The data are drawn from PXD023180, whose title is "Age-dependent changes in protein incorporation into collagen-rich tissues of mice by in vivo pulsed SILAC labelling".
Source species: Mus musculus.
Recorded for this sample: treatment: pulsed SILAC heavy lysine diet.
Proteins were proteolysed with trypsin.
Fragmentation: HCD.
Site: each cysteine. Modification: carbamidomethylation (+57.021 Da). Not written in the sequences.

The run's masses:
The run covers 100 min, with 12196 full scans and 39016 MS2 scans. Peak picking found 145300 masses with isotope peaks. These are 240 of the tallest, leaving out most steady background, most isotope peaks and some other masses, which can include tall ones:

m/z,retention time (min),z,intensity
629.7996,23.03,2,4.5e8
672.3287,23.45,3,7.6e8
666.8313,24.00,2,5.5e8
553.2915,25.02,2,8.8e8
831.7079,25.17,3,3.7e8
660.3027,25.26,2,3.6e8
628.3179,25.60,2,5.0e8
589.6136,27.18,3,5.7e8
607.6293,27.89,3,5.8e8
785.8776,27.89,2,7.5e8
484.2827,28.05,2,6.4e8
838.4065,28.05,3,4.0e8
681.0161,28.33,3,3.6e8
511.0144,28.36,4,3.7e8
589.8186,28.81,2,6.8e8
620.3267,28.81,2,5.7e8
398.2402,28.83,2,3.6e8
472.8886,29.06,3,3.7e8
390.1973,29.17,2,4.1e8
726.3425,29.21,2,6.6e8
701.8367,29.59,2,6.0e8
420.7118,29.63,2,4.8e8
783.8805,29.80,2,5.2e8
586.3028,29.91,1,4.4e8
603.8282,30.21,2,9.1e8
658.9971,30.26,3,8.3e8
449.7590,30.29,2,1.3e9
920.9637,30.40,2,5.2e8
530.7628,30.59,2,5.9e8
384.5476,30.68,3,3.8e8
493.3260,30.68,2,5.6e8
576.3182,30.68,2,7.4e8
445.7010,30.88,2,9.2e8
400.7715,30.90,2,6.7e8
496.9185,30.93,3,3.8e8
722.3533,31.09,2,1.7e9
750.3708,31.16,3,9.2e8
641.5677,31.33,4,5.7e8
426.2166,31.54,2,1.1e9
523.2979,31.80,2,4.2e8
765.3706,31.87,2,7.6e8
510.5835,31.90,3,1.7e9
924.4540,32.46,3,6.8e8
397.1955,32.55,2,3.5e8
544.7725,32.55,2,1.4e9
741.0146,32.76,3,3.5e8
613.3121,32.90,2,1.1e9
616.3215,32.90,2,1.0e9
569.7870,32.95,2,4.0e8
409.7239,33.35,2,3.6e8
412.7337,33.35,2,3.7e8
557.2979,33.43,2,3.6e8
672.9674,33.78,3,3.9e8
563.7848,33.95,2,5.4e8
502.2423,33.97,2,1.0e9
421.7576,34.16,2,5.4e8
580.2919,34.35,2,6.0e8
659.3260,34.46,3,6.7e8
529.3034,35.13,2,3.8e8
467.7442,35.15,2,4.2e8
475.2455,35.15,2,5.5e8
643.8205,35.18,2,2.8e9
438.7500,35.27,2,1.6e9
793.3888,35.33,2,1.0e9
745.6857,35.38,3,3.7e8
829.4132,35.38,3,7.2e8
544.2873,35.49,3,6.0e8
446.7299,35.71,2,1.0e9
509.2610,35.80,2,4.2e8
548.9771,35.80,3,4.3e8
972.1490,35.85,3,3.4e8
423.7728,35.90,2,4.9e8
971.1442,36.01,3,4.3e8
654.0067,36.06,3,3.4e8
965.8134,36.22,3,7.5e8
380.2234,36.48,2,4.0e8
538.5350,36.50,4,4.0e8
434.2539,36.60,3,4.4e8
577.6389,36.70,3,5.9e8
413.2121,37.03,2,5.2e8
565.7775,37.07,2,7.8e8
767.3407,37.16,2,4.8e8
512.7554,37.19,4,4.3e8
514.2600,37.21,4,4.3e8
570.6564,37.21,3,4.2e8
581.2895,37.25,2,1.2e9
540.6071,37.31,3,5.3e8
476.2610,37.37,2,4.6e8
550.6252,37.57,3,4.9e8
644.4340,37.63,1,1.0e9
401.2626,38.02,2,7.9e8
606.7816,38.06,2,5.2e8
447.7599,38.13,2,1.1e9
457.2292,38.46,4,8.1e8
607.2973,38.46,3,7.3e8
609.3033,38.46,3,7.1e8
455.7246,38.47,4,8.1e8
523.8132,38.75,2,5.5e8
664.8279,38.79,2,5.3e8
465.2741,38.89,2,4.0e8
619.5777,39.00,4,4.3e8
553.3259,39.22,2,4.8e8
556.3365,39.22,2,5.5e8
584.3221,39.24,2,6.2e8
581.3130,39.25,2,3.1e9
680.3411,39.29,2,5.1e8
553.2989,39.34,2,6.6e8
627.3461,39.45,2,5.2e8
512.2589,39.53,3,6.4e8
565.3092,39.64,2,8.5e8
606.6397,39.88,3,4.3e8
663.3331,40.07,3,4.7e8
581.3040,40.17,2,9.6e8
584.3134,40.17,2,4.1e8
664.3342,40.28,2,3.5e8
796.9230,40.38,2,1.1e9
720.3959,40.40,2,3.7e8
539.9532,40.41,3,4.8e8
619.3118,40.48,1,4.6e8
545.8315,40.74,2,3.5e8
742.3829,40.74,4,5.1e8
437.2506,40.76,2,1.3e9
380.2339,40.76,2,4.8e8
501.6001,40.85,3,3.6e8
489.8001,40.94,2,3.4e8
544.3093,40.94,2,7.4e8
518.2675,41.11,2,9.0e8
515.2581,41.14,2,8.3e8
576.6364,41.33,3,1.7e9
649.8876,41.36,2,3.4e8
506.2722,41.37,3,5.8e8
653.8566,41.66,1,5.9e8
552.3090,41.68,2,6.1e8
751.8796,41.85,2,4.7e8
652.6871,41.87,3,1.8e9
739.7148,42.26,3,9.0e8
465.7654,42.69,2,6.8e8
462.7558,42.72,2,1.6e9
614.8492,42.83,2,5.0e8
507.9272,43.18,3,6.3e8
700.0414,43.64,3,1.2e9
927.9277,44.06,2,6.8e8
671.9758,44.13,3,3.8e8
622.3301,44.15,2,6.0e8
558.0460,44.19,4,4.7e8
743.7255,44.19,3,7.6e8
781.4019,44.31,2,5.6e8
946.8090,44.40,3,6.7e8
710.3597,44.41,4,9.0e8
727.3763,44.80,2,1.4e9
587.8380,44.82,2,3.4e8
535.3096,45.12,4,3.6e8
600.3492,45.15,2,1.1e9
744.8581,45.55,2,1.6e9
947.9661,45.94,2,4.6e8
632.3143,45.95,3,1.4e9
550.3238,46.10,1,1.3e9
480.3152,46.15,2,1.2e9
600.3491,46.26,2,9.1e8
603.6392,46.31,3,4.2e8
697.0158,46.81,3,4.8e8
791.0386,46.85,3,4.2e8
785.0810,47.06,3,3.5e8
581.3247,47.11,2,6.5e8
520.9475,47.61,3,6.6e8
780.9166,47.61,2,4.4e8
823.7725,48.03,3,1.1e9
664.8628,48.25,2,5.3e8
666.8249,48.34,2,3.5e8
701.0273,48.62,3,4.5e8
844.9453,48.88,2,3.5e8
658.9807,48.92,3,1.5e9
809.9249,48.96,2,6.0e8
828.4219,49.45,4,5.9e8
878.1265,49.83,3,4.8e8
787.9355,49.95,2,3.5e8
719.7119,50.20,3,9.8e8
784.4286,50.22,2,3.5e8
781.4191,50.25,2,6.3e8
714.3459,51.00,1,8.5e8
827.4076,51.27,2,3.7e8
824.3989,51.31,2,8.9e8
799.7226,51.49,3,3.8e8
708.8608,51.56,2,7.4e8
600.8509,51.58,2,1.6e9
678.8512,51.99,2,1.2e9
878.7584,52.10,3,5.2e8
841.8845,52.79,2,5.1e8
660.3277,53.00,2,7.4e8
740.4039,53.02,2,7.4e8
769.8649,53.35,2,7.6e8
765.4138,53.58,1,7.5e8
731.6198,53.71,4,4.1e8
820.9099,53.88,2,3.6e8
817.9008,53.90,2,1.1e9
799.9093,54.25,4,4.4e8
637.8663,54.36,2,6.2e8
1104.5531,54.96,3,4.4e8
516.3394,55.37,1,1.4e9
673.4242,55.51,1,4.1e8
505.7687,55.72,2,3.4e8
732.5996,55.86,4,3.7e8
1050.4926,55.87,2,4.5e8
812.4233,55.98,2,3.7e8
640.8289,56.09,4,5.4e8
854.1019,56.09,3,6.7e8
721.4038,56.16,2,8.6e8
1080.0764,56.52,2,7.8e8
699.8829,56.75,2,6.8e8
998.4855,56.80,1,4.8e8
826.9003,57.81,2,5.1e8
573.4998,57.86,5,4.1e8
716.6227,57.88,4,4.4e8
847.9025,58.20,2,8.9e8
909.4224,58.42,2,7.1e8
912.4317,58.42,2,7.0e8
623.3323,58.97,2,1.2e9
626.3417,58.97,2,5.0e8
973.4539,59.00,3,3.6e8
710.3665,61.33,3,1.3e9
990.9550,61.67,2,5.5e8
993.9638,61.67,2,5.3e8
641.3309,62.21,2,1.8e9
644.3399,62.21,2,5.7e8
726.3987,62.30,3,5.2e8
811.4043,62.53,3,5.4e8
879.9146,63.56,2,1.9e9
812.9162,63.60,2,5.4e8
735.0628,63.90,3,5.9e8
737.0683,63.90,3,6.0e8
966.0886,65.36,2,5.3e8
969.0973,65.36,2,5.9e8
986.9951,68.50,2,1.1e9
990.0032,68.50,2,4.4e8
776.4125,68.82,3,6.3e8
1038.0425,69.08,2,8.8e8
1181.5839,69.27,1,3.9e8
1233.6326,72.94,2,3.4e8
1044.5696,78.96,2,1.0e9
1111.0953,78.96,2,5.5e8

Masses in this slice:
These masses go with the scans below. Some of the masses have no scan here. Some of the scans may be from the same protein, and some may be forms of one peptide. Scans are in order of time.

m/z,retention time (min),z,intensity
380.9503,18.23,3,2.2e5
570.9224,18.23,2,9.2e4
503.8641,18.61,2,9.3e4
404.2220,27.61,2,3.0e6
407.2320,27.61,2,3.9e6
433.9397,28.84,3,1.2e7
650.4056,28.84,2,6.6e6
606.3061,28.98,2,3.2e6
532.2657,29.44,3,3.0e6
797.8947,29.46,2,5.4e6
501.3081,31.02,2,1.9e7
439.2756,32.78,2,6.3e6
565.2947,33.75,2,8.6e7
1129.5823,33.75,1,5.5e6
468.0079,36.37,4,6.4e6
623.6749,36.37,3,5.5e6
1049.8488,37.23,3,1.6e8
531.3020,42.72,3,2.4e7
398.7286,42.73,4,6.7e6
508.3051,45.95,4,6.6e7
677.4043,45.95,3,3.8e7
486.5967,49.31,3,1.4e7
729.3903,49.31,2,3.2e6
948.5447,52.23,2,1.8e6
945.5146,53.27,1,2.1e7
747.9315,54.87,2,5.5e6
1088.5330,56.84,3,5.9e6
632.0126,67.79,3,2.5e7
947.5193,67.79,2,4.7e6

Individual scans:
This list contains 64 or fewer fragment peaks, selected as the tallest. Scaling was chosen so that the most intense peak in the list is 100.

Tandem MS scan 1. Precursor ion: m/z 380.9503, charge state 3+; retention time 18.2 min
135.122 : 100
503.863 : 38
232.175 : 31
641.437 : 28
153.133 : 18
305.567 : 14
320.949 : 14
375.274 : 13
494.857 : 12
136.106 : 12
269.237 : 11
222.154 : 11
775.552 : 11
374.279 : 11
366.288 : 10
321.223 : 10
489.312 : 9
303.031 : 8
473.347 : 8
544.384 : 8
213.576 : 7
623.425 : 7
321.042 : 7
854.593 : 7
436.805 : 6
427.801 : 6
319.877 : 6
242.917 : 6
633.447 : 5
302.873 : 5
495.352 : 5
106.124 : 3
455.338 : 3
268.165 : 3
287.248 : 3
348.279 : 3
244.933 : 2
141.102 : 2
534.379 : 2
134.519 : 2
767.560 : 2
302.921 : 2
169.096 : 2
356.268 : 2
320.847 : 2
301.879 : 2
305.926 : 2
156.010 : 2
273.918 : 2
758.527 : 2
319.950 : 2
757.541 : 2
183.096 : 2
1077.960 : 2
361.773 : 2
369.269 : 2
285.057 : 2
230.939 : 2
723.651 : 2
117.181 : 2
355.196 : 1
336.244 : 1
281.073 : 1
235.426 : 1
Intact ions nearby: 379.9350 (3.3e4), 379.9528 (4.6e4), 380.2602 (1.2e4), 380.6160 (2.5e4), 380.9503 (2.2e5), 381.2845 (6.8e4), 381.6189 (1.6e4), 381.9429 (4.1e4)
Interpretation: K[Label:13C(6)]PK[Label:13C(6)]K[Label:13C(6)]PAVSK[Label:13C(6)]K[Label:13C(6)]
Conf.: confident
Fragment assignments: y1-H2O = 135.122; y9²⁺ = 503.863; b2 = 232.175; y6 = 641.437; y1 = 153.133; precursor-NH3³⁺ = 375.274; b9²⁺ = 494.857; y1-NH3 = 136.106; y2-H2O = 269.237; int SK[Label:13C(6)] = 222.154; y7 = 775.552; y3 = 374.279; b3 = 366.288; y6²⁺ = 321.223; int PAVSK[Label:13C(6)] = 489.312; y4 = 473.347; y5 = 544.384; y6-H2O = 623.425; b8 = 854.593; b8²⁺ = 427.801; int PK[Label:13C(6)]K[Label:13C(6)]PAV = 633.447; y9-NH3²⁺ = 495.352; y8²⁺ = 455.338; int PAV = 268.165; y2 = 287.248; b3-H2O = 348.279; int PA-CO = 141.102; int PK[Label:13C(6)]K[Label:13C(6)]PA = 534.379; b7 = 767.560; int PA = 169.096; y3-H2O = 356.268; y7-NH3 = 758.527; y7-H2O = 757.541; int PAVS = 355.196; y9³⁺ = 336.244

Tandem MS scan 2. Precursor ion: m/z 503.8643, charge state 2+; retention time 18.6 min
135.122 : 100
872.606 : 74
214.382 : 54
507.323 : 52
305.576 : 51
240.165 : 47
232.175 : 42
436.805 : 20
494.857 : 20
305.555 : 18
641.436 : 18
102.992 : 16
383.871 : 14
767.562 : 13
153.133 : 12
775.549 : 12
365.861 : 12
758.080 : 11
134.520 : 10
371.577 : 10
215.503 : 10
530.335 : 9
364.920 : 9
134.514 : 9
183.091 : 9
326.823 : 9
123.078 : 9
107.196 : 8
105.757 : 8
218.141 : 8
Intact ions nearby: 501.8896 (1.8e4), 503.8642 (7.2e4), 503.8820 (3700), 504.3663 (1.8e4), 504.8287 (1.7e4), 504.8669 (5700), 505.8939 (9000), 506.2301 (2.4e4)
Relative to scan 1, the neutral mass is about 134.12 Da lighter. The peaks in common include scan 1's b2, b7 and y1. Shifted by that mass, divided by the ion's charge: scan 1's y3 to 240.165 (y2 here), y6 to 507.323 (y5 here), y7 to 641.436 (y6 here), y9²⁺ to 436.805 (y8²⁺ here).
Interpretation: K[Label:13C(6)]PK[Label:13C(6)]K[Label:13C(6)]PAVSK[Label:13C(6)]
Conf.: confident
Fragment assignments: y1-H2O = 135.122; y8 = 872.606; y5 = 507.323; y2 = 240.165; b2 = 232.175; y8²⁺ = 436.805; precursor-H2O²⁺ = 494.857; y6 = 641.436; b7 = 767.562; y1 = 153.133; y7 = 775.549

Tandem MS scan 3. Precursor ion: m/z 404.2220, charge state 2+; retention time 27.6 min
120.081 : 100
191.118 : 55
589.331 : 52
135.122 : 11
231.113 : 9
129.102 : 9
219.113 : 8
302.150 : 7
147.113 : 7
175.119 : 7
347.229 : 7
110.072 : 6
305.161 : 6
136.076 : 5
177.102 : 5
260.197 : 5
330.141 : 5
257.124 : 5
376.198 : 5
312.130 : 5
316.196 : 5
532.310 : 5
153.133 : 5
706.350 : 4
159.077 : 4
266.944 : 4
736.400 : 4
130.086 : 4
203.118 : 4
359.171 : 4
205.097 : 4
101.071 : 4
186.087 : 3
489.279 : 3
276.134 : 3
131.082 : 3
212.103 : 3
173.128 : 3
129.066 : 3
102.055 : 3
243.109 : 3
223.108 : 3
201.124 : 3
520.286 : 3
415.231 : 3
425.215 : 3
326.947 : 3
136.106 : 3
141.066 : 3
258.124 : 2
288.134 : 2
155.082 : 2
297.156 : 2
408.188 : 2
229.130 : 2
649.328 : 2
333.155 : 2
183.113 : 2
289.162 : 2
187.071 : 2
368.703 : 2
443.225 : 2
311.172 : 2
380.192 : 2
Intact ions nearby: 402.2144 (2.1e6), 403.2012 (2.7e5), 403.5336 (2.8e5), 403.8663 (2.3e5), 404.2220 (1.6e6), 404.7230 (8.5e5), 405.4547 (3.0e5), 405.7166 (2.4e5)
Interpretation: AFGGQSLK
Conf.: confident
Fragment assignments: immonium F = 120.081; a2 = 191.118; y6 = 589.331; y1-H2O = 129.102; b2 = 219.113; y1 = 147.113; y3 = 347.229; a4 = 305.161; int FG-CO = 177.102; y2 = 260.197; int GGQS = 330.141; y5 = 532.310; y7 = 736.400; y1-NH3 = 130.086; int FG = 205.097; immonium Q = 101.071; int GQ = 186.087; b3 = 276.134; int SL-CO = 173.128; int GGQ = 243.109; int SL = 201.124; b3-H2O = 258.124; b4 = 333.155; int SL-H2O = 183.113; y7²⁺ = 368.703

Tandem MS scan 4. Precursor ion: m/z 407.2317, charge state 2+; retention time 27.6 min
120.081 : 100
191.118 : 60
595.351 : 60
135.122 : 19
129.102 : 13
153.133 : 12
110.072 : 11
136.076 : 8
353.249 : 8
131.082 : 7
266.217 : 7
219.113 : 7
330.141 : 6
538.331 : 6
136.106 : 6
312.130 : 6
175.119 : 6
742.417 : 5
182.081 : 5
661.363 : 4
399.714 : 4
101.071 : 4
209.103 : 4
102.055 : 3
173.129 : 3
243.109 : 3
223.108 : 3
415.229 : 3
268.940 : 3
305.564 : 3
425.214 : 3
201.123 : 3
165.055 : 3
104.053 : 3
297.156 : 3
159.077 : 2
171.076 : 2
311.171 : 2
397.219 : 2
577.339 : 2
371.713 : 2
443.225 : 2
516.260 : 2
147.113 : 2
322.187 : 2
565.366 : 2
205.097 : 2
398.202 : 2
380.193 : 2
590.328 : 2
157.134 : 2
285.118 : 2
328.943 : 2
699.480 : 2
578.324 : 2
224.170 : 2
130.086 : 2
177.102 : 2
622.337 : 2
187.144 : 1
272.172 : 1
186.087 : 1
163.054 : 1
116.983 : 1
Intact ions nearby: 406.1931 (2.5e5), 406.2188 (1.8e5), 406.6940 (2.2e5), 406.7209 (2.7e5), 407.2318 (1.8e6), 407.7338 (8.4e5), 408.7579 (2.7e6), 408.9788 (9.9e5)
Compared with scan 3, this peptide measures about 6.02 Da heavier. Shared peaks include scan 3's b2. Shifted by that mass: scan 3's y1 to 153.133, y2 to 266.217, y3 to 353.249, y5 to 538.331, y6 to 595.351.
Interpretation: AFGGQSLK[Label:13C(6)]
Conf.: confident
Fragment assignments: immonium F = 120.081; a2 = 191.118; y6 = 595.351; y1-H2O = 135.122; y1 = 153.133; y3 = 353.249; y2 = 266.217; b2 = 219.113; int GGQS = 330.141; y5 = 538.331; y1-NH3 = 136.106; y7 = 742.417; immonium Q = 101.071; int SL-CO = 173.129; int GGQ = 243.109; int SL = 201.123; y6-H2O = 577.339; y7²⁺ = 371.713; int FG = 205.097; y6-NH3 = 578.324; int FG-CO = 177.102; int GQ = 186.087

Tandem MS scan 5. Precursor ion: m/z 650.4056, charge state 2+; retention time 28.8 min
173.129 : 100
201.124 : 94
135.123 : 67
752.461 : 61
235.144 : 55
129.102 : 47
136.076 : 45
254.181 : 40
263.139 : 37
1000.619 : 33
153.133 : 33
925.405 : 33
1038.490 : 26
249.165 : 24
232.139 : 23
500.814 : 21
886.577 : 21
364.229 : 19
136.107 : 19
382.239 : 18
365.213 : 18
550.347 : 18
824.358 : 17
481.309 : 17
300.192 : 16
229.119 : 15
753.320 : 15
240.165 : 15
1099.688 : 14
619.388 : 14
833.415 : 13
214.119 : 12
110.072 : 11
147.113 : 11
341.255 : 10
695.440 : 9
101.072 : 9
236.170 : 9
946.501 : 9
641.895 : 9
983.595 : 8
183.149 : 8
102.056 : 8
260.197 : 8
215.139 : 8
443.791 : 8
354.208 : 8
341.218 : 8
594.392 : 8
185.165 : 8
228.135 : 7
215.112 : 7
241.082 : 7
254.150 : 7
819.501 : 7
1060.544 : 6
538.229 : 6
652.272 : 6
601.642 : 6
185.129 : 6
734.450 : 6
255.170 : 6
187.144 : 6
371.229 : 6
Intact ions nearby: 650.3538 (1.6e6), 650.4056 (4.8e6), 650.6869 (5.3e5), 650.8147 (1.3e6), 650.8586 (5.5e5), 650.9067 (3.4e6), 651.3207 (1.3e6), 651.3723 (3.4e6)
Interpretation: SLVNK[Label:13C(6)]GTLVQTK[Label:13C(6)]
Conf.: confident
Fragment assignments: a2 = 173.129; b2 = 201.124; y1-H2O = 135.123; y7 = 752.461; y2 = 254.181; y9 = 1000.619; y1 = 153.133; int NK[Label:13C(6)] = 249.165; y9²⁺ = 500.814; y8 = 886.577; y3-H2O = 364.229; y1-NH3 = 136.107; y3 = 382.239; y3-NH3 = 365.213; y10²⁺ = 550.347; y4 = 481.309; b3 = 300.192; y10 = 1099.688; int VN = 214.119; y6 = 695.440; immonium Q = 101.072; y2-H2O = 236.170; precursor-NH3²⁺ = 641.895; y9-NH3 = 983.595; int TL = 215.139; y8²⁺ = 443.791; int LVQ = 341.218; y5 = 594.392; int VQ = 228.135; b8 = 819.501; y7-H2O = 734.450; int TL-CO = 187.144; int GTLV = 371.229

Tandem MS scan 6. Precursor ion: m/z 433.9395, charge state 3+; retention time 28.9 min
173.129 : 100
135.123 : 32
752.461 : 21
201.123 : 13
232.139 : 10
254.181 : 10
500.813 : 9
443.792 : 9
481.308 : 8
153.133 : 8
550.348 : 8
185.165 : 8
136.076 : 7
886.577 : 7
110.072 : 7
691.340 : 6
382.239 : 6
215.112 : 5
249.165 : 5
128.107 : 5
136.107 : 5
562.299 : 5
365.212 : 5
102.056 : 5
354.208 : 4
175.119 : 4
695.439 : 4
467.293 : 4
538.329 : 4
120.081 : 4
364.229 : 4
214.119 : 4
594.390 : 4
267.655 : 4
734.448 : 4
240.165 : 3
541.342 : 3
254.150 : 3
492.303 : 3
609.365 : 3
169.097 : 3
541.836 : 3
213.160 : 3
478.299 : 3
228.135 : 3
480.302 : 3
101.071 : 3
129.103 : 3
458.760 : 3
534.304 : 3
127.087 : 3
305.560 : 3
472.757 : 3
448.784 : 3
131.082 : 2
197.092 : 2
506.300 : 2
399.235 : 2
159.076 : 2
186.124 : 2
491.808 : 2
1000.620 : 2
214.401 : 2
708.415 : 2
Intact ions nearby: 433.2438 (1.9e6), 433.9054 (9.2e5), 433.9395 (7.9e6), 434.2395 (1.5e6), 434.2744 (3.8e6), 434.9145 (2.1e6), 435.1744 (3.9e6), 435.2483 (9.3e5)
The same neutral mass as scan 5, at another charge and at about the same time. Recurring here: scan 5's y5, y6, y7, y8, y8²⁺, y9, y9²⁺ and y10²⁺.
Interpretation: SLVNK[Label:13C(6)]GTLVQTK[Label:13C(6)]
Conf.: confident
Fragment assignments: a2 = 173.129; y1-H2O = 135.123; y7 = 752.461; b2 = 201.123; y2 = 254.181; y9²⁺ = 500.813; y8²⁺ = 443.792; y4 = 481.308; y1 = 153.133; y10²⁺ = 550.348; int LV-CO = 185.165; y8 = 886.577; y3 = 382.239; int NK[Label:13C(6)] = 249.165; y1-NH3 = 136.107; y3-NH3 = 365.212; y6 = 695.439; y3-H2O = 364.229; int VN = 214.119; y5 = 594.390; y7-H2O = 734.448; y10-H2O²⁺ = 541.342; y9-NH3²⁺ = 492.303; y10-NH3²⁺ = 541.836; int LV = 213.160; int VQ = 228.135; immonium Q = 101.071; int GT-CO = 131.082; int GT = 159.076; int VN-CO = 186.124; y9-H2O²⁺ = 491.808; y9 = 1000.620

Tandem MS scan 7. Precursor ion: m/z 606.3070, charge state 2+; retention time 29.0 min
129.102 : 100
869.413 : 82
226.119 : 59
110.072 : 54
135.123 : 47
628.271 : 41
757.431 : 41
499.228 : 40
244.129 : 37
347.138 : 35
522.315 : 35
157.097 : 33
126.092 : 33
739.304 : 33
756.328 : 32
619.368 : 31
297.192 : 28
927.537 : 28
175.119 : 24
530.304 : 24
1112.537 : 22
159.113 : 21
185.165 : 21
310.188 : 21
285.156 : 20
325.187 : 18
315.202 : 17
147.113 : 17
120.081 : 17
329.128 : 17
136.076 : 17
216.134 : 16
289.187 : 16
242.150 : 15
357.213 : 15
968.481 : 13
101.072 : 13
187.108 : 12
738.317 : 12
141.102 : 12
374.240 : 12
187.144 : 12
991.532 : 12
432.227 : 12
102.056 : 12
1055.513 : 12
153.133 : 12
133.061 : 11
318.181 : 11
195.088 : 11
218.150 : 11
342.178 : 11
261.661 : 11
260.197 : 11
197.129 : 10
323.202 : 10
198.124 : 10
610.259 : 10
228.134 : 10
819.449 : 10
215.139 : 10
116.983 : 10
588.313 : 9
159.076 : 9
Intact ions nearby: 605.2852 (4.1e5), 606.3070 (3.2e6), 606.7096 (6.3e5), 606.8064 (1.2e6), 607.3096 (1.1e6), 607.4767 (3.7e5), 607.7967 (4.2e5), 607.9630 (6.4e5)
Interpretation: VGSVLQEGCEK[Label:13C(6)]
Conf.: confident
Fragment assignments: a2 = 129.102; y7 = 869.413; b3-H2O = 226.119; y1-H2O = 135.123; y5 = 628.271; y4 = 499.228; b3 = 244.129; b2 = 157.097; y6-NH3 = 739.304; y6 = 756.328; y10 = 1112.537; int SV-CO = 159.113; b4-H2O = 325.187; a3 = 216.134; int LQ = 242.150; int GSVL = 357.213; y8 = 968.481; immonium Q = 101.072; int SV = 187.108; y6-H2O = 738.317; immonium E = 102.056; y9 = 1055.513; y1 = 153.133; y5-H2O = 610.259

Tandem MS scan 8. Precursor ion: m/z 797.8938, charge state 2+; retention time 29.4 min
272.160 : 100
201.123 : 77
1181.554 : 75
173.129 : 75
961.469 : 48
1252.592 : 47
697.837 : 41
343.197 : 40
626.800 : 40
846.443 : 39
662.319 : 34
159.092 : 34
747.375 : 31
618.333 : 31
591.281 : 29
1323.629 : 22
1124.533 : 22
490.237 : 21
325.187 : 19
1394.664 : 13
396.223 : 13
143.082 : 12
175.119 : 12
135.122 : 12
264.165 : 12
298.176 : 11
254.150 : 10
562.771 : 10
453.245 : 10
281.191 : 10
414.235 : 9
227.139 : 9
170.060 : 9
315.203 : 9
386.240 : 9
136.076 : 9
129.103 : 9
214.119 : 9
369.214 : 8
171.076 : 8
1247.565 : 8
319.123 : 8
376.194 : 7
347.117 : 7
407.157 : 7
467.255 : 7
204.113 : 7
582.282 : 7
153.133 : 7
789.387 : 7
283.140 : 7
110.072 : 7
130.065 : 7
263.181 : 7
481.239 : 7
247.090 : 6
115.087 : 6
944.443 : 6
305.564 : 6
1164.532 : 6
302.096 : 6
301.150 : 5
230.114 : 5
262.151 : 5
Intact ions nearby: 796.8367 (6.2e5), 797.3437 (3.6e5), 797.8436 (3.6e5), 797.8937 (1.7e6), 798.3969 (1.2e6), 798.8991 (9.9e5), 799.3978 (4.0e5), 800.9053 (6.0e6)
Interpretation: SLAAAGYDVEKNNSR
Conf.: confident
Fragment assignments: b3 = 272.160; b2 = 201.123; y10 = 1181.554; a2 = 173.129; y8 = 961.469; y11 = 1252.592; y13²⁺ = 697.837; b4 = 343.197; y11²⁺ = 626.800; y7 = 846.443; y12²⁺ = 662.319; y6 = 747.375; y5 = 618.333; y10²⁺ = 591.281; y12 = 1323.629; y9 = 1124.533; y4 = 490.237; b4-H2O = 325.187; y13 = 1394.664; b5-H2O = 396.223; int AA = 143.082; y1 = 175.119; b3-H2O = 254.150; y9²⁺ = 562.771; b6-H2O = 453.245; b5 = 414.235; a4 = 315.203; a5 = 386.240; immonium Y = 136.076; int AAA = 214.119; y3 = 376.194; int AGYD = 407.157; precursor-NH3²⁺ = 789.387; y8²⁺ = 481.239; int AA-CO = 115.087; y8-NH3 = 944.443; y10-NH3 = 1164.532; y2 = 262.151

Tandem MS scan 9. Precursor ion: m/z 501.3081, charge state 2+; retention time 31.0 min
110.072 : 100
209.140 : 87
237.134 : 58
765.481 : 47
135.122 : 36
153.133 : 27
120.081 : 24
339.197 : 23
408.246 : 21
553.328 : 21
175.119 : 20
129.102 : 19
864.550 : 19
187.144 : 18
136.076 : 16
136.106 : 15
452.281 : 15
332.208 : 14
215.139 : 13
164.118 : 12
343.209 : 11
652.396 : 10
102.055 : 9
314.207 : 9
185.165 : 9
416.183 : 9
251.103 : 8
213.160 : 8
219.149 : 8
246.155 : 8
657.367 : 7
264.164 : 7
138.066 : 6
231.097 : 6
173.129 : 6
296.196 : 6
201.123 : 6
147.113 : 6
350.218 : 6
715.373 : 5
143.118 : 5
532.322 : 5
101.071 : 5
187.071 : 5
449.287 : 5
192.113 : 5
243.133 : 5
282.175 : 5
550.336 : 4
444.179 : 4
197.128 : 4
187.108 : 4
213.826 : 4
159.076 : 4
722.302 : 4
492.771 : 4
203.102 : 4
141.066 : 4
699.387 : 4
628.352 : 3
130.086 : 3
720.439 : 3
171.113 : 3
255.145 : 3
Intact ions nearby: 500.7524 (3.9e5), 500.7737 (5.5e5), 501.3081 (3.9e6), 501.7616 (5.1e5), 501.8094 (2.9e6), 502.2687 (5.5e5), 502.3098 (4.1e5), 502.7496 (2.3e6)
Interpretation: HVLVTLGEK[Label:13C(6)]
Conf.: confident
Fragment assignments: immonium H = 110.072; a2 = 209.140; b2 = 237.134; y7 = 765.481; y1-H2O = 135.122; y1 = 153.133; y3 = 339.197; y5 = 553.328; y8 = 864.550; int TL-CO = 187.144; y1-NH3 = 136.106; y4 = 452.281; int TL = 215.139; y6 = 652.396; immonium E = 102.055; int LVT = 314.207; int VL-CO = 185.165; int VL = 213.160; y2-H2O = 264.164; int VT-CO = 173.129; int LVT-H2O = 296.196; int VT = 201.123; b3 = 350.218; int LG-CO = 143.118; b5-H2O = 532.322; int GE = 187.071; b4 = 449.287; y2 = 282.175; b5 = 550.336; int TL-H2O = 197.128; int GE-CO = 159.076; b7 = 720.439; int LG = 171.113

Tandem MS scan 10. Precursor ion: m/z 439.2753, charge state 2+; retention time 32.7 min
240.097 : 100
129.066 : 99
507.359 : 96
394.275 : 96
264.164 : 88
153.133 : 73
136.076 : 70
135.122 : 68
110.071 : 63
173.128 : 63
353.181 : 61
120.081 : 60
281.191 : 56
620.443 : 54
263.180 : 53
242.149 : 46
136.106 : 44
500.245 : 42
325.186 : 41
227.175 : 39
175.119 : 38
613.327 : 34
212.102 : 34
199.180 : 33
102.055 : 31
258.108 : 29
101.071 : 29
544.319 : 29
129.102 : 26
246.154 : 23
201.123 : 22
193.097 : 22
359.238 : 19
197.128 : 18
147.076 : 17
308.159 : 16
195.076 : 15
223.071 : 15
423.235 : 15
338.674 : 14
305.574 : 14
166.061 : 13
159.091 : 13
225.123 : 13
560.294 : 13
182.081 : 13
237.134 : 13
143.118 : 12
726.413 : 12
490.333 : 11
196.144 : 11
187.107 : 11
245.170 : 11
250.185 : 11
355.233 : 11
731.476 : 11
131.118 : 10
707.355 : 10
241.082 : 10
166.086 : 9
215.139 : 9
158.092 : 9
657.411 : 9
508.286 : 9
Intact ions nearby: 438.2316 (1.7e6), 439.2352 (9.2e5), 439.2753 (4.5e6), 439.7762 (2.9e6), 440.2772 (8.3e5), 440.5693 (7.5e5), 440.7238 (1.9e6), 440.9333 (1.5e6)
Interpretation: unassigned

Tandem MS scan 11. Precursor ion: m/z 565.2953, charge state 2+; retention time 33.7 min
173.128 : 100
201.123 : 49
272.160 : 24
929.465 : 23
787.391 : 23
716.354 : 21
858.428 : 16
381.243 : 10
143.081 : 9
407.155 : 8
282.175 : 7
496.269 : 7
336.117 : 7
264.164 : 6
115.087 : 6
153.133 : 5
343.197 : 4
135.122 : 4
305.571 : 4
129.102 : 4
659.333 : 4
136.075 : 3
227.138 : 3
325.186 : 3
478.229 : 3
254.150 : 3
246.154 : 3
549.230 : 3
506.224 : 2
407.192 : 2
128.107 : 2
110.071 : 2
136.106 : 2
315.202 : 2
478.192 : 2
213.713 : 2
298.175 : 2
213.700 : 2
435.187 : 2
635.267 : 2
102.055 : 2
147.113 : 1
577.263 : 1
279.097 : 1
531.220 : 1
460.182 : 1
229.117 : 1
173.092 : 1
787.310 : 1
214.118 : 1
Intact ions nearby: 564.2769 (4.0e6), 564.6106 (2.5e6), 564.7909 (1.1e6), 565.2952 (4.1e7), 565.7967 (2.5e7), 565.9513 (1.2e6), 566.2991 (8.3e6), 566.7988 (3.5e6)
Against scan 8, this peptide measures about 465.20 Da lighter. Shared peaks include that scan's b2, b3 and b4. Moved by the same mass: scan 8's y5 to 153.133 (y1 here), y6 to 282.175 (y2 here), y7 to 381.243 (y3 here), y8 to 496.269 (y4 here), y9 to 659.333 (y5 here).
Interpretation: SLAAAGYDVEK[Label:13C(6)]
Conf.: confident
Fragment assignments: a2 = 173.128; b2 = 201.123; b3 = 272.160; y9 = 929.465; y7 = 787.391; y6 = 716.354; y8 = 858.428; y3 = 381.243; int AA = 143.081; int AGYD = 407.155; y2 = 282.175; y4 = 496.269; int GYD = 336.117; y2-H2O = 264.164; int AA-CO = 115.087; y1 = 153.133; b4 = 343.197; y1-H2O = 135.122; y5 = 659.333; immonium Y = 136.075; b4-H2O = 325.186; b3-H2O = 254.150; y1-NH3 = 136.106; a4 = 315.202; int GYDV = 435.187; immonium E = 102.055; int YD = 279.097; int VE = 229.117; int AAA = 214.118

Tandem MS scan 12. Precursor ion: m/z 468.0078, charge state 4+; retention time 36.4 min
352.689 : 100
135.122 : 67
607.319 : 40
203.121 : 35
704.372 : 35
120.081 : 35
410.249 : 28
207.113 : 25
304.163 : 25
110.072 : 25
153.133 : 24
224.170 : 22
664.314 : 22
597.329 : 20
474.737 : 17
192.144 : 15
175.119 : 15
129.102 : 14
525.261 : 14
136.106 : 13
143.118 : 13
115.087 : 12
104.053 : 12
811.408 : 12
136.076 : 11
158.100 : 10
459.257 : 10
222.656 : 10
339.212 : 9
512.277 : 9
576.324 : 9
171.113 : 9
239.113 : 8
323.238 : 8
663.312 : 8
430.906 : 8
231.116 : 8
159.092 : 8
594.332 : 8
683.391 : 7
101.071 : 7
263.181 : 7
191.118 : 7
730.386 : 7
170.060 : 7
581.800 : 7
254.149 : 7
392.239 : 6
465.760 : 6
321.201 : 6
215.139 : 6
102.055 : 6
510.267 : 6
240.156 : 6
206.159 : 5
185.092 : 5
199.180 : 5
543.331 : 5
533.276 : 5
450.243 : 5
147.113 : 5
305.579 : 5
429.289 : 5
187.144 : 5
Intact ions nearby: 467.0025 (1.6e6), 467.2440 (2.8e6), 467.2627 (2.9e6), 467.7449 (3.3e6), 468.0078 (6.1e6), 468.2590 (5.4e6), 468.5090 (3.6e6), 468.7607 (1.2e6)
Interpretation: AGK[Label:13C(6)]FPSLLTHNENMVAK[Label:13C(6)]
Conf.: confident
Fragment assignments: y1-H2O = 135.122; immonium F = 120.081; b4 = 410.249; immonium H = 110.072; y1 = 153.133; y2 = 224.170; y8²⁺ = 474.737; y9²⁺ = 525.261; y1-NH3 = 136.106; immonium M = 104.053; y7 = 811.408; int GK[Label:13C(6)]F = 339.212; b6-H2O = 576.324; y3 = 323.238; b6 = 594.332; a2 = 101.071; b3 = 263.181; y13²⁺ = 730.386; y10²⁺ = 581.800; b4-H2O = 392.239; immonium E = 102.055; y2-H2O = 206.159

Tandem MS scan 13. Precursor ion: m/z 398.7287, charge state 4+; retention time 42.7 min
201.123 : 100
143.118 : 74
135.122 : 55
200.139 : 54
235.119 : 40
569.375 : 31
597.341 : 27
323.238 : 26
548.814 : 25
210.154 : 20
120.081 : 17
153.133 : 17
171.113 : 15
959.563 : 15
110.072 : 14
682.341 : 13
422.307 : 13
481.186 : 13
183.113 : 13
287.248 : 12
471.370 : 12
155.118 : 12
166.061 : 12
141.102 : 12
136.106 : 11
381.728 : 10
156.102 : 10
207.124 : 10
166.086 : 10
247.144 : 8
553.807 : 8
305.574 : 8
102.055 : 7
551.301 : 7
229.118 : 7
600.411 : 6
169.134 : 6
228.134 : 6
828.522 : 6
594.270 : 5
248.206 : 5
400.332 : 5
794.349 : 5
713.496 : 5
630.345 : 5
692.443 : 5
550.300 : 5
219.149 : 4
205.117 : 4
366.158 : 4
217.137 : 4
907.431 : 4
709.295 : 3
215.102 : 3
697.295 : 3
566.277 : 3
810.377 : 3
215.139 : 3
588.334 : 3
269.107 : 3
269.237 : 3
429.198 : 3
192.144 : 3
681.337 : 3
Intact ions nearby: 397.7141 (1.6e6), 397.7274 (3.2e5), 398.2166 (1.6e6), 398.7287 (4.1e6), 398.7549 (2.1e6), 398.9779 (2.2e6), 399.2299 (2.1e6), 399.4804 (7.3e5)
Interpretation: AVDIPHMDIEALK[Label:13C(6)]K[Label:13C(6)]
Conf.: confident
Fragment assignments: a2 = 143.118; y1-H2O = 135.122; y10²⁺ = 597.341; y9²⁺ = 548.814; y1 = 153.133; b2 = 171.113; y8 = 959.563; immonium H = 110.072; int PHMD = 481.186; y2 = 287.248; y4 = 471.370; y1-NH3 = 136.106; immonium E = 102.055; y5 = 600.411; y7 = 828.522; int PHMDI = 594.270; y3 = 400.332; y6 = 713.496; int PHM = 366.158; y10-H2O²⁺ = 588.334; y2-H2O = 269.237; int DIEA = 429.198

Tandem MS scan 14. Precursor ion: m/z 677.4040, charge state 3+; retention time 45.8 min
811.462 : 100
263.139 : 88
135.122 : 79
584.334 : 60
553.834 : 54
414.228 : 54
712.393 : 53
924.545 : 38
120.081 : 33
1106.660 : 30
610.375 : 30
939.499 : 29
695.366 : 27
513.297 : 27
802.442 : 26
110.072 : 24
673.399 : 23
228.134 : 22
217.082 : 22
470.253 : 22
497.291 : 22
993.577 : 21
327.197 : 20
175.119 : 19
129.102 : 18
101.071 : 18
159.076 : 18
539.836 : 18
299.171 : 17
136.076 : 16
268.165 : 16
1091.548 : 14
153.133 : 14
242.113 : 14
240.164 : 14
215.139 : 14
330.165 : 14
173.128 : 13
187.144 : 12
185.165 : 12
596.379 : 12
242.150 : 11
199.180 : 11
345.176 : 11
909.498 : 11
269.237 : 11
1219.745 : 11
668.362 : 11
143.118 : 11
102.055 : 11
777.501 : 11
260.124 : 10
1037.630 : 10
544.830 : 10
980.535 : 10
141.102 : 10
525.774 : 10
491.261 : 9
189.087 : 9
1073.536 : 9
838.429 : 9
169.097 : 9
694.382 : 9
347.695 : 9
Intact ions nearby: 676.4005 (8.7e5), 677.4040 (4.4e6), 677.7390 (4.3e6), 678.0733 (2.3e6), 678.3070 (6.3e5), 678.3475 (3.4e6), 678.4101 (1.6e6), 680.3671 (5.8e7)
Interpretation: K[Label:13C(6)]K[Label:13C(6)]PAGPSVSELIVQAVSSSK[Label:13C(6)]
Conf.: confident
Fragment assignments: y8 = 811.462; b2²⁺ = 135.122; y6 = 584.334; b11²⁺ = 553.834; y4 = 414.228; y7 = 712.393; y9 = 924.545; b11 = 1106.660; b12²⁺ = 610.375; y7-NH3 = 695.366; y5 = 513.297; int VQ = 228.134; int SE = 217.082; b10²⁺ = 497.291; b10 = 993.577; y3 = 327.197; immonium Q = 101.071; int VQA = 299.171; y1 = 153.133; int GPS = 242.113; y2 = 240.164; int SEL = 330.165; int AVSS = 345.176; b2 = 269.237; b12 = 1219.745; immonium E = 102.055; b8 = 777.501; y10 = 1037.630; b11-H2O²⁺ = 544.830; int PA-CO = 141.102; int SE-CO = 189.087; int PA = 169.097; y7-H2O = 694.382; y7-H2O²⁺ = 347.695

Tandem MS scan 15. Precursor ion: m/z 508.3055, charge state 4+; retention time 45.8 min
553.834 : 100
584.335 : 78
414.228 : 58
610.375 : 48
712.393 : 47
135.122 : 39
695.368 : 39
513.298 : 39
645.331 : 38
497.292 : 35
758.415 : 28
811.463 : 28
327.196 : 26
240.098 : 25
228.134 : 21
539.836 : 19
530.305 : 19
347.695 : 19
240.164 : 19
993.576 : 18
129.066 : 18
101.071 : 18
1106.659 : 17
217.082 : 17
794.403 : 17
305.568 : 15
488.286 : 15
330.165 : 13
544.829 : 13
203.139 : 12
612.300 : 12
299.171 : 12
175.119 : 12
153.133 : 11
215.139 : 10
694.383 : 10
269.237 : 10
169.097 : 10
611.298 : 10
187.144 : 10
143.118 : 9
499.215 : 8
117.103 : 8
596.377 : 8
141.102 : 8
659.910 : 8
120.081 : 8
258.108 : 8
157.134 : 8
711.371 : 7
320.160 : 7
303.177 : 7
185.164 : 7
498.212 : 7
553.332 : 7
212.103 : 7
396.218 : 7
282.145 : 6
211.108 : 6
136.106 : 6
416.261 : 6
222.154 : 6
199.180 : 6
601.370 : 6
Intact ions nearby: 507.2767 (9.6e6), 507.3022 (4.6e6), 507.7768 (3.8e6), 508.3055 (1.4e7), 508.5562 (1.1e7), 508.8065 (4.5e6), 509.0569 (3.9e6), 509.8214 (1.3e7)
The same neutral mass as scan 14, in a different charge state and at about the same time. The peaks in common include scan 14's y1, y2, y3, y4, y5, y6, y7 and y8.
Interpretation: K[Label:13C(6)]K[Label:13C(6)]PAGPSVSELIVQAVSSSK[Label:13C(6)]
Conf.: confident
Fragment assignments: b11²⁺ = 553.834; y6 = 584.335; y4 = 414.228; b12²⁺ = 610.375; y7 = 712.393; b2²⁺ = 135.122; y7-NH3 = 695.368; y5 = 513.298; b10²⁺ = 497.292; y8 = 811.463; y3 = 327.196; int VQ = 228.134; y7-H2O²⁺ = 347.695; y2 = 240.164; b10 = 993.576; int AG = 129.066; immonium Q = 101.071; b11 = 1106.659; int SE = 217.082; b10-H2O²⁺ = 488.286; int SEL = 330.165; b11-H2O²⁺ = 544.829; int VQA = 299.171; y1 = 153.133; y7-H2O = 694.383; b2 = 269.237; int PA = 169.097; int PA-CO = 141.102; b13²⁺ = 659.910; y4-H2O = 396.218; y1-NH3 = 136.106; y2-H2O = 222.154; b12-H2O²⁺ = 601.370

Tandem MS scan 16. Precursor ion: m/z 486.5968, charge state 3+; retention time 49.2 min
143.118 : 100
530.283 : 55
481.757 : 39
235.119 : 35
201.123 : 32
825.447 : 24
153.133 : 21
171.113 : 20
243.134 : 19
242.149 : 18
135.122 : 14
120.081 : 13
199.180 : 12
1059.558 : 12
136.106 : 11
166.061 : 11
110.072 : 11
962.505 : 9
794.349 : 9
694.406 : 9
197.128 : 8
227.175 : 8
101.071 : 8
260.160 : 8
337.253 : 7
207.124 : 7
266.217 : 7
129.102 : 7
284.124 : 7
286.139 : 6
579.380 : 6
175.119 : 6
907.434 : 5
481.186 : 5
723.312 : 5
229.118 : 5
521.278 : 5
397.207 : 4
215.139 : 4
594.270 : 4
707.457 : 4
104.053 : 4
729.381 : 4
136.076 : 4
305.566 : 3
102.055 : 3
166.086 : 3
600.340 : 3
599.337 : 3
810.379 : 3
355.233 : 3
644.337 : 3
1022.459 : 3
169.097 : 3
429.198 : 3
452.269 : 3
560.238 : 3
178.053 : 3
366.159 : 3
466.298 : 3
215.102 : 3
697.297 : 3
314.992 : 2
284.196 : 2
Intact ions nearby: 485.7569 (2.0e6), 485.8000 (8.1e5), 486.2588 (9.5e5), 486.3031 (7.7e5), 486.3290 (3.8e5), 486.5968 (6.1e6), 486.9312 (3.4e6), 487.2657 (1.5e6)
Against scan 13, this peptide measures about 134.12 Da lighter. The peaks in common include that scan's b2 and y1. Shifted by that mass: scan 13's y3 to 266.217 (y2 here), y4 to 337.253 (y3 here), y5 to 466.298 (y4 here), y6 to 579.380 (y5 here), y7 to 694.406 (y6 here).
Interpretation: AVDIPHMDIEALK[Label:13C(6)]
Conf.: confident
Fragment assignments: a2 = 143.118; y9²⁺ = 530.283; y8²⁺ = 481.757; int PH = 235.119; int DI-CO = 201.123; y7 = 825.447; y1 = 153.133; b2 = 171.113; int IE = 243.134; y1-H2O = 135.122; y9 = 1059.558; y1-NH3 = 136.106; immonium H = 110.072; y8 = 962.505; y6 = 694.406; y3 = 337.253; int PH-CO = 207.124; y2 = 266.217; b3 = 286.139; y5 = 579.380; int PHMD = 481.186; int PHMDIE = 723.312; int DI = 229.118; y9-H2O²⁺ = 521.278; int IE-CO = 215.139; int PHMDI = 594.270; immonium M = 104.053; immonium E = 102.055; y11²⁺ = 644.337; int DIEA = 429.198; int PHM = 366.159; y4 = 466.298; int VD = 215.102

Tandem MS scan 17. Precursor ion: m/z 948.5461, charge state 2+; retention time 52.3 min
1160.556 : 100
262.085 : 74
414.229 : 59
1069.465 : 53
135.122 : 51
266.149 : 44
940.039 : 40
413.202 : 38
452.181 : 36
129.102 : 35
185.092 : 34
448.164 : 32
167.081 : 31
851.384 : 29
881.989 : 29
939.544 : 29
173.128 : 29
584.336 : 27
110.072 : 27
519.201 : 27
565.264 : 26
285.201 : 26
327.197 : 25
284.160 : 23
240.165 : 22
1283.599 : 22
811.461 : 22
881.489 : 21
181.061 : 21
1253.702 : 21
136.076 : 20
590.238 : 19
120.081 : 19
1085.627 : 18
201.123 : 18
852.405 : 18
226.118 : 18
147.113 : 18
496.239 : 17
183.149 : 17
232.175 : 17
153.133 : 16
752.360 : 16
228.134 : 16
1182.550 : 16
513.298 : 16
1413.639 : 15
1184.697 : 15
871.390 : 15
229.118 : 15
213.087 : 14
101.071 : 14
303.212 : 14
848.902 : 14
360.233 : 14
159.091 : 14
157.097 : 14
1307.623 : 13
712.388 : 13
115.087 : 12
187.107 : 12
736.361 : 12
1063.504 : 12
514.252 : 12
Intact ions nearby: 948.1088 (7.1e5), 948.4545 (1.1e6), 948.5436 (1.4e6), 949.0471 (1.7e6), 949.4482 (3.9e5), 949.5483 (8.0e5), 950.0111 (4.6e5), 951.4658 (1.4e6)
Against scan 14, the neutral mass is about 134.11 Da lighter. The peaks in common include that scan's y1, y2, y3, y4, y5, y6, y7 and y8. Shifted by that mass: that scan's b12 to 1085.627 (b11 here).
Interpretation: K[Label:13C(6)]PAGPSVSELIVQAVSSSK[Label:13C(6)]
Conf.: confident
Fragment assignments: y4 = 414.229; y1-H2O = 135.122; int PSV-H2O = 266.149; precursor-NH3²⁺ = 940.039; y18²⁺ iso1 = 881.989; precursor-H2O²⁺ = 939.544; y6 = 584.336; b3-H2O = 285.201; y3 = 327.197; int PSV = 284.160; y2 = 240.165; y8 = 811.461; y18²⁺ = 881.489; y12 = 1253.702; b11 = 1085.627; int PAG = 226.118; b2 = 232.175; y1 = 153.133; y5 = 513.298; b12 = 1184.697; immonium Q = 101.071; b3 = 303.212; b4 = 360.233; y7 = 712.388

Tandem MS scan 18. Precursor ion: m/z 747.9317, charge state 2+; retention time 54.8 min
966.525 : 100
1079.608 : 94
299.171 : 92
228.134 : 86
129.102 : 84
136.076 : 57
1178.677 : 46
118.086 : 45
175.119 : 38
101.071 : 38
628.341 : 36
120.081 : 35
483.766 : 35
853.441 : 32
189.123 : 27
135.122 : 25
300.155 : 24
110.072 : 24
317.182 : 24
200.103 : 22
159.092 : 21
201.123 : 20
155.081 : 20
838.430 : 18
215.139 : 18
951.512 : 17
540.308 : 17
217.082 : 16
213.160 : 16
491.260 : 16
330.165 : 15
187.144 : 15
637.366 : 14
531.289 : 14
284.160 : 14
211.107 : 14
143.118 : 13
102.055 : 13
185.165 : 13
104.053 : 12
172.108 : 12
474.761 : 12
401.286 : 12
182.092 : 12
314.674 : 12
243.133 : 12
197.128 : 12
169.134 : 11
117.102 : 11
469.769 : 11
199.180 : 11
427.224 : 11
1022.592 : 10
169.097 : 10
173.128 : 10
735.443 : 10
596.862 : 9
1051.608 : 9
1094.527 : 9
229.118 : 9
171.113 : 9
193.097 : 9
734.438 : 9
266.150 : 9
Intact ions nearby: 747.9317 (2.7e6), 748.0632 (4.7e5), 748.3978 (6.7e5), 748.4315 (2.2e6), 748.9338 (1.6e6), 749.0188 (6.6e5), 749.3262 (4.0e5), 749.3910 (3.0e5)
Interpretation: KPAGPSVSELIVQAV
Conf.: confident
Fragment assignments: b10 = 966.525; b11 = 1079.608; y3-H2O = 299.171; b12 = 1178.677; y1 = 118.086; immonium Q = 101.071; b10²⁺ = 483.766; b9 = 853.441; y2 = 189.123; y3-NH3 = 300.155; y3 = 317.182; b11²⁺ = 540.308; int SEL = 330.165; b7 = 637.366; int PSV = 284.160; immonium E = 102.055; b10-H2O²⁺ = 474.761; b9²⁺ = 427.224; a11 = 1051.608; y2-H2O = 171.113; int PSV-H2O = 266.150

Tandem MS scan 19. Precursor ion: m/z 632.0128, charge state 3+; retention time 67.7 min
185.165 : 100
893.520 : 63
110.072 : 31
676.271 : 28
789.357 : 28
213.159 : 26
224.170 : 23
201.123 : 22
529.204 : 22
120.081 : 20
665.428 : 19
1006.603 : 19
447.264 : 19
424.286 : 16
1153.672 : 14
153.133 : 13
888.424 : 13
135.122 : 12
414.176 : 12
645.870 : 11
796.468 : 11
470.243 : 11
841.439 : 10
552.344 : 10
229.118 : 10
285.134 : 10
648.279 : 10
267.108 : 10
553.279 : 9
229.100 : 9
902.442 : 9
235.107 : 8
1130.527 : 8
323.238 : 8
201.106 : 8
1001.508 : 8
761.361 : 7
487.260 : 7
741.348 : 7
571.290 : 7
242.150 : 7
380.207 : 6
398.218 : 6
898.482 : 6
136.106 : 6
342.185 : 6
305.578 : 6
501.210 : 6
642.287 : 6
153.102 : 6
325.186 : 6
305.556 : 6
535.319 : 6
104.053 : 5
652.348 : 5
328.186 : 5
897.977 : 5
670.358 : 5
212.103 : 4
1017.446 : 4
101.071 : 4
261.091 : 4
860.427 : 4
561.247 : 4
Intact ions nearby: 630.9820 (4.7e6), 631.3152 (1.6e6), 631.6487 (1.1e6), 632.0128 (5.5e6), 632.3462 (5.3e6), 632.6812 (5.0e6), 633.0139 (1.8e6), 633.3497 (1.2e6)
Interpretation: VLDFEHFLPMLQTVAK[Label:13C(6)]
Conf.: confident
Fragment assignments: a2 = 185.165; y8 = 893.520; immonium H = 110.072; b2 = 213.159; y2 = 224.170; int TV = 201.123; int DFEH = 529.204; immonium F = 120.081; y6 = 665.428; y9 = 1006.603; y8²⁺ = 447.264; y4 = 424.286; y10 = 1153.672; y1 = 153.133; b7 = 888.424; y1-H2O = 135.122; int FEH = 414.176; y11²⁺ = 645.870; y7 = 796.468; int PMLQ = 470.243; y14²⁺ = 841.439; y5 = 552.344; int LD = 229.118; int HF = 285.134; int EH = 267.108; int PM = 229.100; y3 = 323.238; int PM-CO = 201.106; b8 = 1001.508; int PMLQT = 571.290; int LQ = 242.150; int HFL = 398.218; y15²⁺ iso1 = 898.482; y1-NH3 = 136.106; int LPM = 342.185; y5-NH3 = 535.319; immonium M = 104.053; b3 = 328.186; y15²⁺ = 897.977; int PMLQTV = 670.358; immonium Q = 101.071; a7 = 860.427; int FEHF = 561.247

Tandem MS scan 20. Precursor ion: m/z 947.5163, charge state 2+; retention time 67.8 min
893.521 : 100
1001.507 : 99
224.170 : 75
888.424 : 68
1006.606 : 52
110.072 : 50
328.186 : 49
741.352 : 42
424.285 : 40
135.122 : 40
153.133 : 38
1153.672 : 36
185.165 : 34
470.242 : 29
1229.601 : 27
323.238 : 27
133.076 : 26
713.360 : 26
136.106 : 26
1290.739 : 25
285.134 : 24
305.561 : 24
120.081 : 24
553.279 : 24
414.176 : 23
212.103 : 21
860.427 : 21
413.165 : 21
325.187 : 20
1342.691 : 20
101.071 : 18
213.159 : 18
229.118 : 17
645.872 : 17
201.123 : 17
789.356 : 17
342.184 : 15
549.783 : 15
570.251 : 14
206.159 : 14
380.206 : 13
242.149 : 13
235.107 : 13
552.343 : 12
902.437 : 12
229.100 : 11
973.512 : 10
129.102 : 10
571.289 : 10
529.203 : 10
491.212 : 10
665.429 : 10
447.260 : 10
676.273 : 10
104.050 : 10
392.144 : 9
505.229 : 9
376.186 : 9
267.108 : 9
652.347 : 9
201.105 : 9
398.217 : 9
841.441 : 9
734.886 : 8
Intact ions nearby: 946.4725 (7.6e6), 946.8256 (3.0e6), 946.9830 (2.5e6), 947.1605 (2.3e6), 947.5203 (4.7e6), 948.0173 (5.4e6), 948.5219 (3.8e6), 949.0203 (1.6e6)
Same neutral mass as scan 19, at another charge and at about the same time. The peaks in common include scan 19's y5, y6, y8, y8²⁺, y9, y10, y11²⁺ and y14²⁺.
Interpretation: VLDFEHFLPMLQTVAK[Label:13C(6)]
Conf.: confident
Fragment assignments: y8 = 893.521; b8 = 1001.507; y2 = 224.170; b7 = 888.424; y9 = 1006.606; immonium H = 110.072; b3 = 328.186; b6 = 741.352; y4 = 424.285; y1-H2O = 135.122; y1 = 153.133; y10 = 1153.672; a2 = 185.165; int PMLQ = 470.242; b10 = 1229.601; y3 = 323.238; a6 = 713.360; y1-NH3 = 136.106; y11 = 1290.739; int HF = 285.134; immonium F = 120.081; int FEH = 414.176; a7 = 860.427; b11 = 1342.691; immonium Q = 101.071; b2 = 213.159; int LD = 229.118; y11²⁺ = 645.872; int TV = 201.123; int LPM = 342.184; b9²⁺ = 549.783; y2-H2O = 206.159; int LQ = 242.149; y5 = 552.343; int PM = 229.100; a8 = 973.512; int PMLQT = 571.289; int DFEH = 529.203; y6 = 665.429; y8²⁺ = 447.260; int DFE = 392.144; int LDFE = 505.229; int LDF = 376.186; int EH = 267.108; int PM-CO = 201.105; int HFL = 398.217; y14²⁺ = 841.441

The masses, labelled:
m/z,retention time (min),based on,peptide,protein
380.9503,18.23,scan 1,K[Label:13C(6)]PK[Label:13C(6)]K[Label:13C(6)]PAVSK[Label:13C(6)]K[Label:13C(6)],H1-1
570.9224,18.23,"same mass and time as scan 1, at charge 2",K[Label:13C(6)]PK[Label:13C(6)]K[Label:13C(6)]PAVSK[Label:13C(6)]K[Label:13C(6)],H1-1
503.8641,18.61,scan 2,K[Label:13C(6)]PK[Label:13C(6)]K[Label:13C(6)]PAVSK[Label:13C(6)],H1-1
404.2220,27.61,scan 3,AFGGQSLK,Sdha
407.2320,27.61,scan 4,AFGGQSLK[Label:13C(6)],Sdha
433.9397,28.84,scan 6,SLVNK[Label:13C(6)]GTLVQTK[Label:13C(6)],H1-1
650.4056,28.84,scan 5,SLVNK[Label:13C(6)]GTLVQTK[Label:13C(6)],H1-1
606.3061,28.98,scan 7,VGSVLQEGCEK[Label:13C(6)],Sdha
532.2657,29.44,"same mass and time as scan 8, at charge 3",SLAAAGYDVEKNNSR,H1-1
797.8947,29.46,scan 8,SLAAAGYDVEKNNSR,H1-1
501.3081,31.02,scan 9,HVLVTLGEK[Label:13C(6)],Myl6
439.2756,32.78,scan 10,unknown,-
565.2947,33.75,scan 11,SLAAAGYDVEK[Label:13C(6)],H1-1
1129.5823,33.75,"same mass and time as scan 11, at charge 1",SLAAAGYDVEK[Label:13C(6)],H1-1
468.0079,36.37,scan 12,AGK[Label:13C(6)]FPSLLTHNENMVAK[Label:13C(6)],Rpl10a
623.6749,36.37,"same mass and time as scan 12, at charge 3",AGK[Label:13C(6)]FPSLLTHNENMVAK[Label:13C(6)],Rpl10a
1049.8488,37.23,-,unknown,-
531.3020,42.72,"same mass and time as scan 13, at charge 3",AVDIPHMDIEALK[Label:13C(6)]K[Label:13C(6)],Rpl10a
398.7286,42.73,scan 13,AVDIPHMDIEALK[Label:13C(6)]K[Label:13C(6)],Rpl10a
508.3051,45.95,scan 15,K[Label:13C(6)]K[Label:13C(6)]PAGPSVSELIVQAVSSSK[Label:13C(6)],H1-1
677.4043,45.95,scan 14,K[Label:13C(6)]K[Label:13C(6)]PAGPSVSELIVQAVSSSK[Label:13C(6)],H1-1
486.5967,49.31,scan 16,AVDIPHMDIEALK[Label:13C(6)],Rpl10a
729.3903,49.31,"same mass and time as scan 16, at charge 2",AVDIPHMDIEALK[Label:13C(6)],Rpl10a
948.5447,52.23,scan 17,K[Label:13C(6)]PAGPSVSELIVQAVSSSK[Label:13C(6)],H1-1
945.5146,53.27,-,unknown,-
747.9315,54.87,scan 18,KPAGPSVSELIVQAV,H1-1
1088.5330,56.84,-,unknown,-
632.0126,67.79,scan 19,VLDFEHFLPMLQTVAK[Label:13C(6)],Myl6
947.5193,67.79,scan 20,VLDFEHFLPMLQTVAK[Label:13C(6)],Myl6

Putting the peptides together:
- Scans 1, 2, 5, 6, 8, 11, 14, 15, 17 and 18: 8 peptides of Histone H1.1 (H1-1, P43275). These scans cover residues 35-54, 67-81, 88-99 and 152-161 of its 213 residues.
- Scans 3, 4 and 7: 2 peptides of Succinate dehydrogenase [ubiquinone] flavoprotein subunit, mitochondrial (Sdha, Q8K2B3). These scans cover residues 172-179 and 528-538 of its 664 residues.
- Scans 9, 19 and 20: 2 peptides of Myosin light polypeptide 6 (Myl6, Q60605). These scans cover residues 64-79 and 111-119 of its 151 residues.
- Scans 12, 13 and 16: 3 peptides of Large ribosomal subunit protein uL1 (Rpl10a, P53026). These scans cover residues 79-92 and 131-147 of its 217 residues.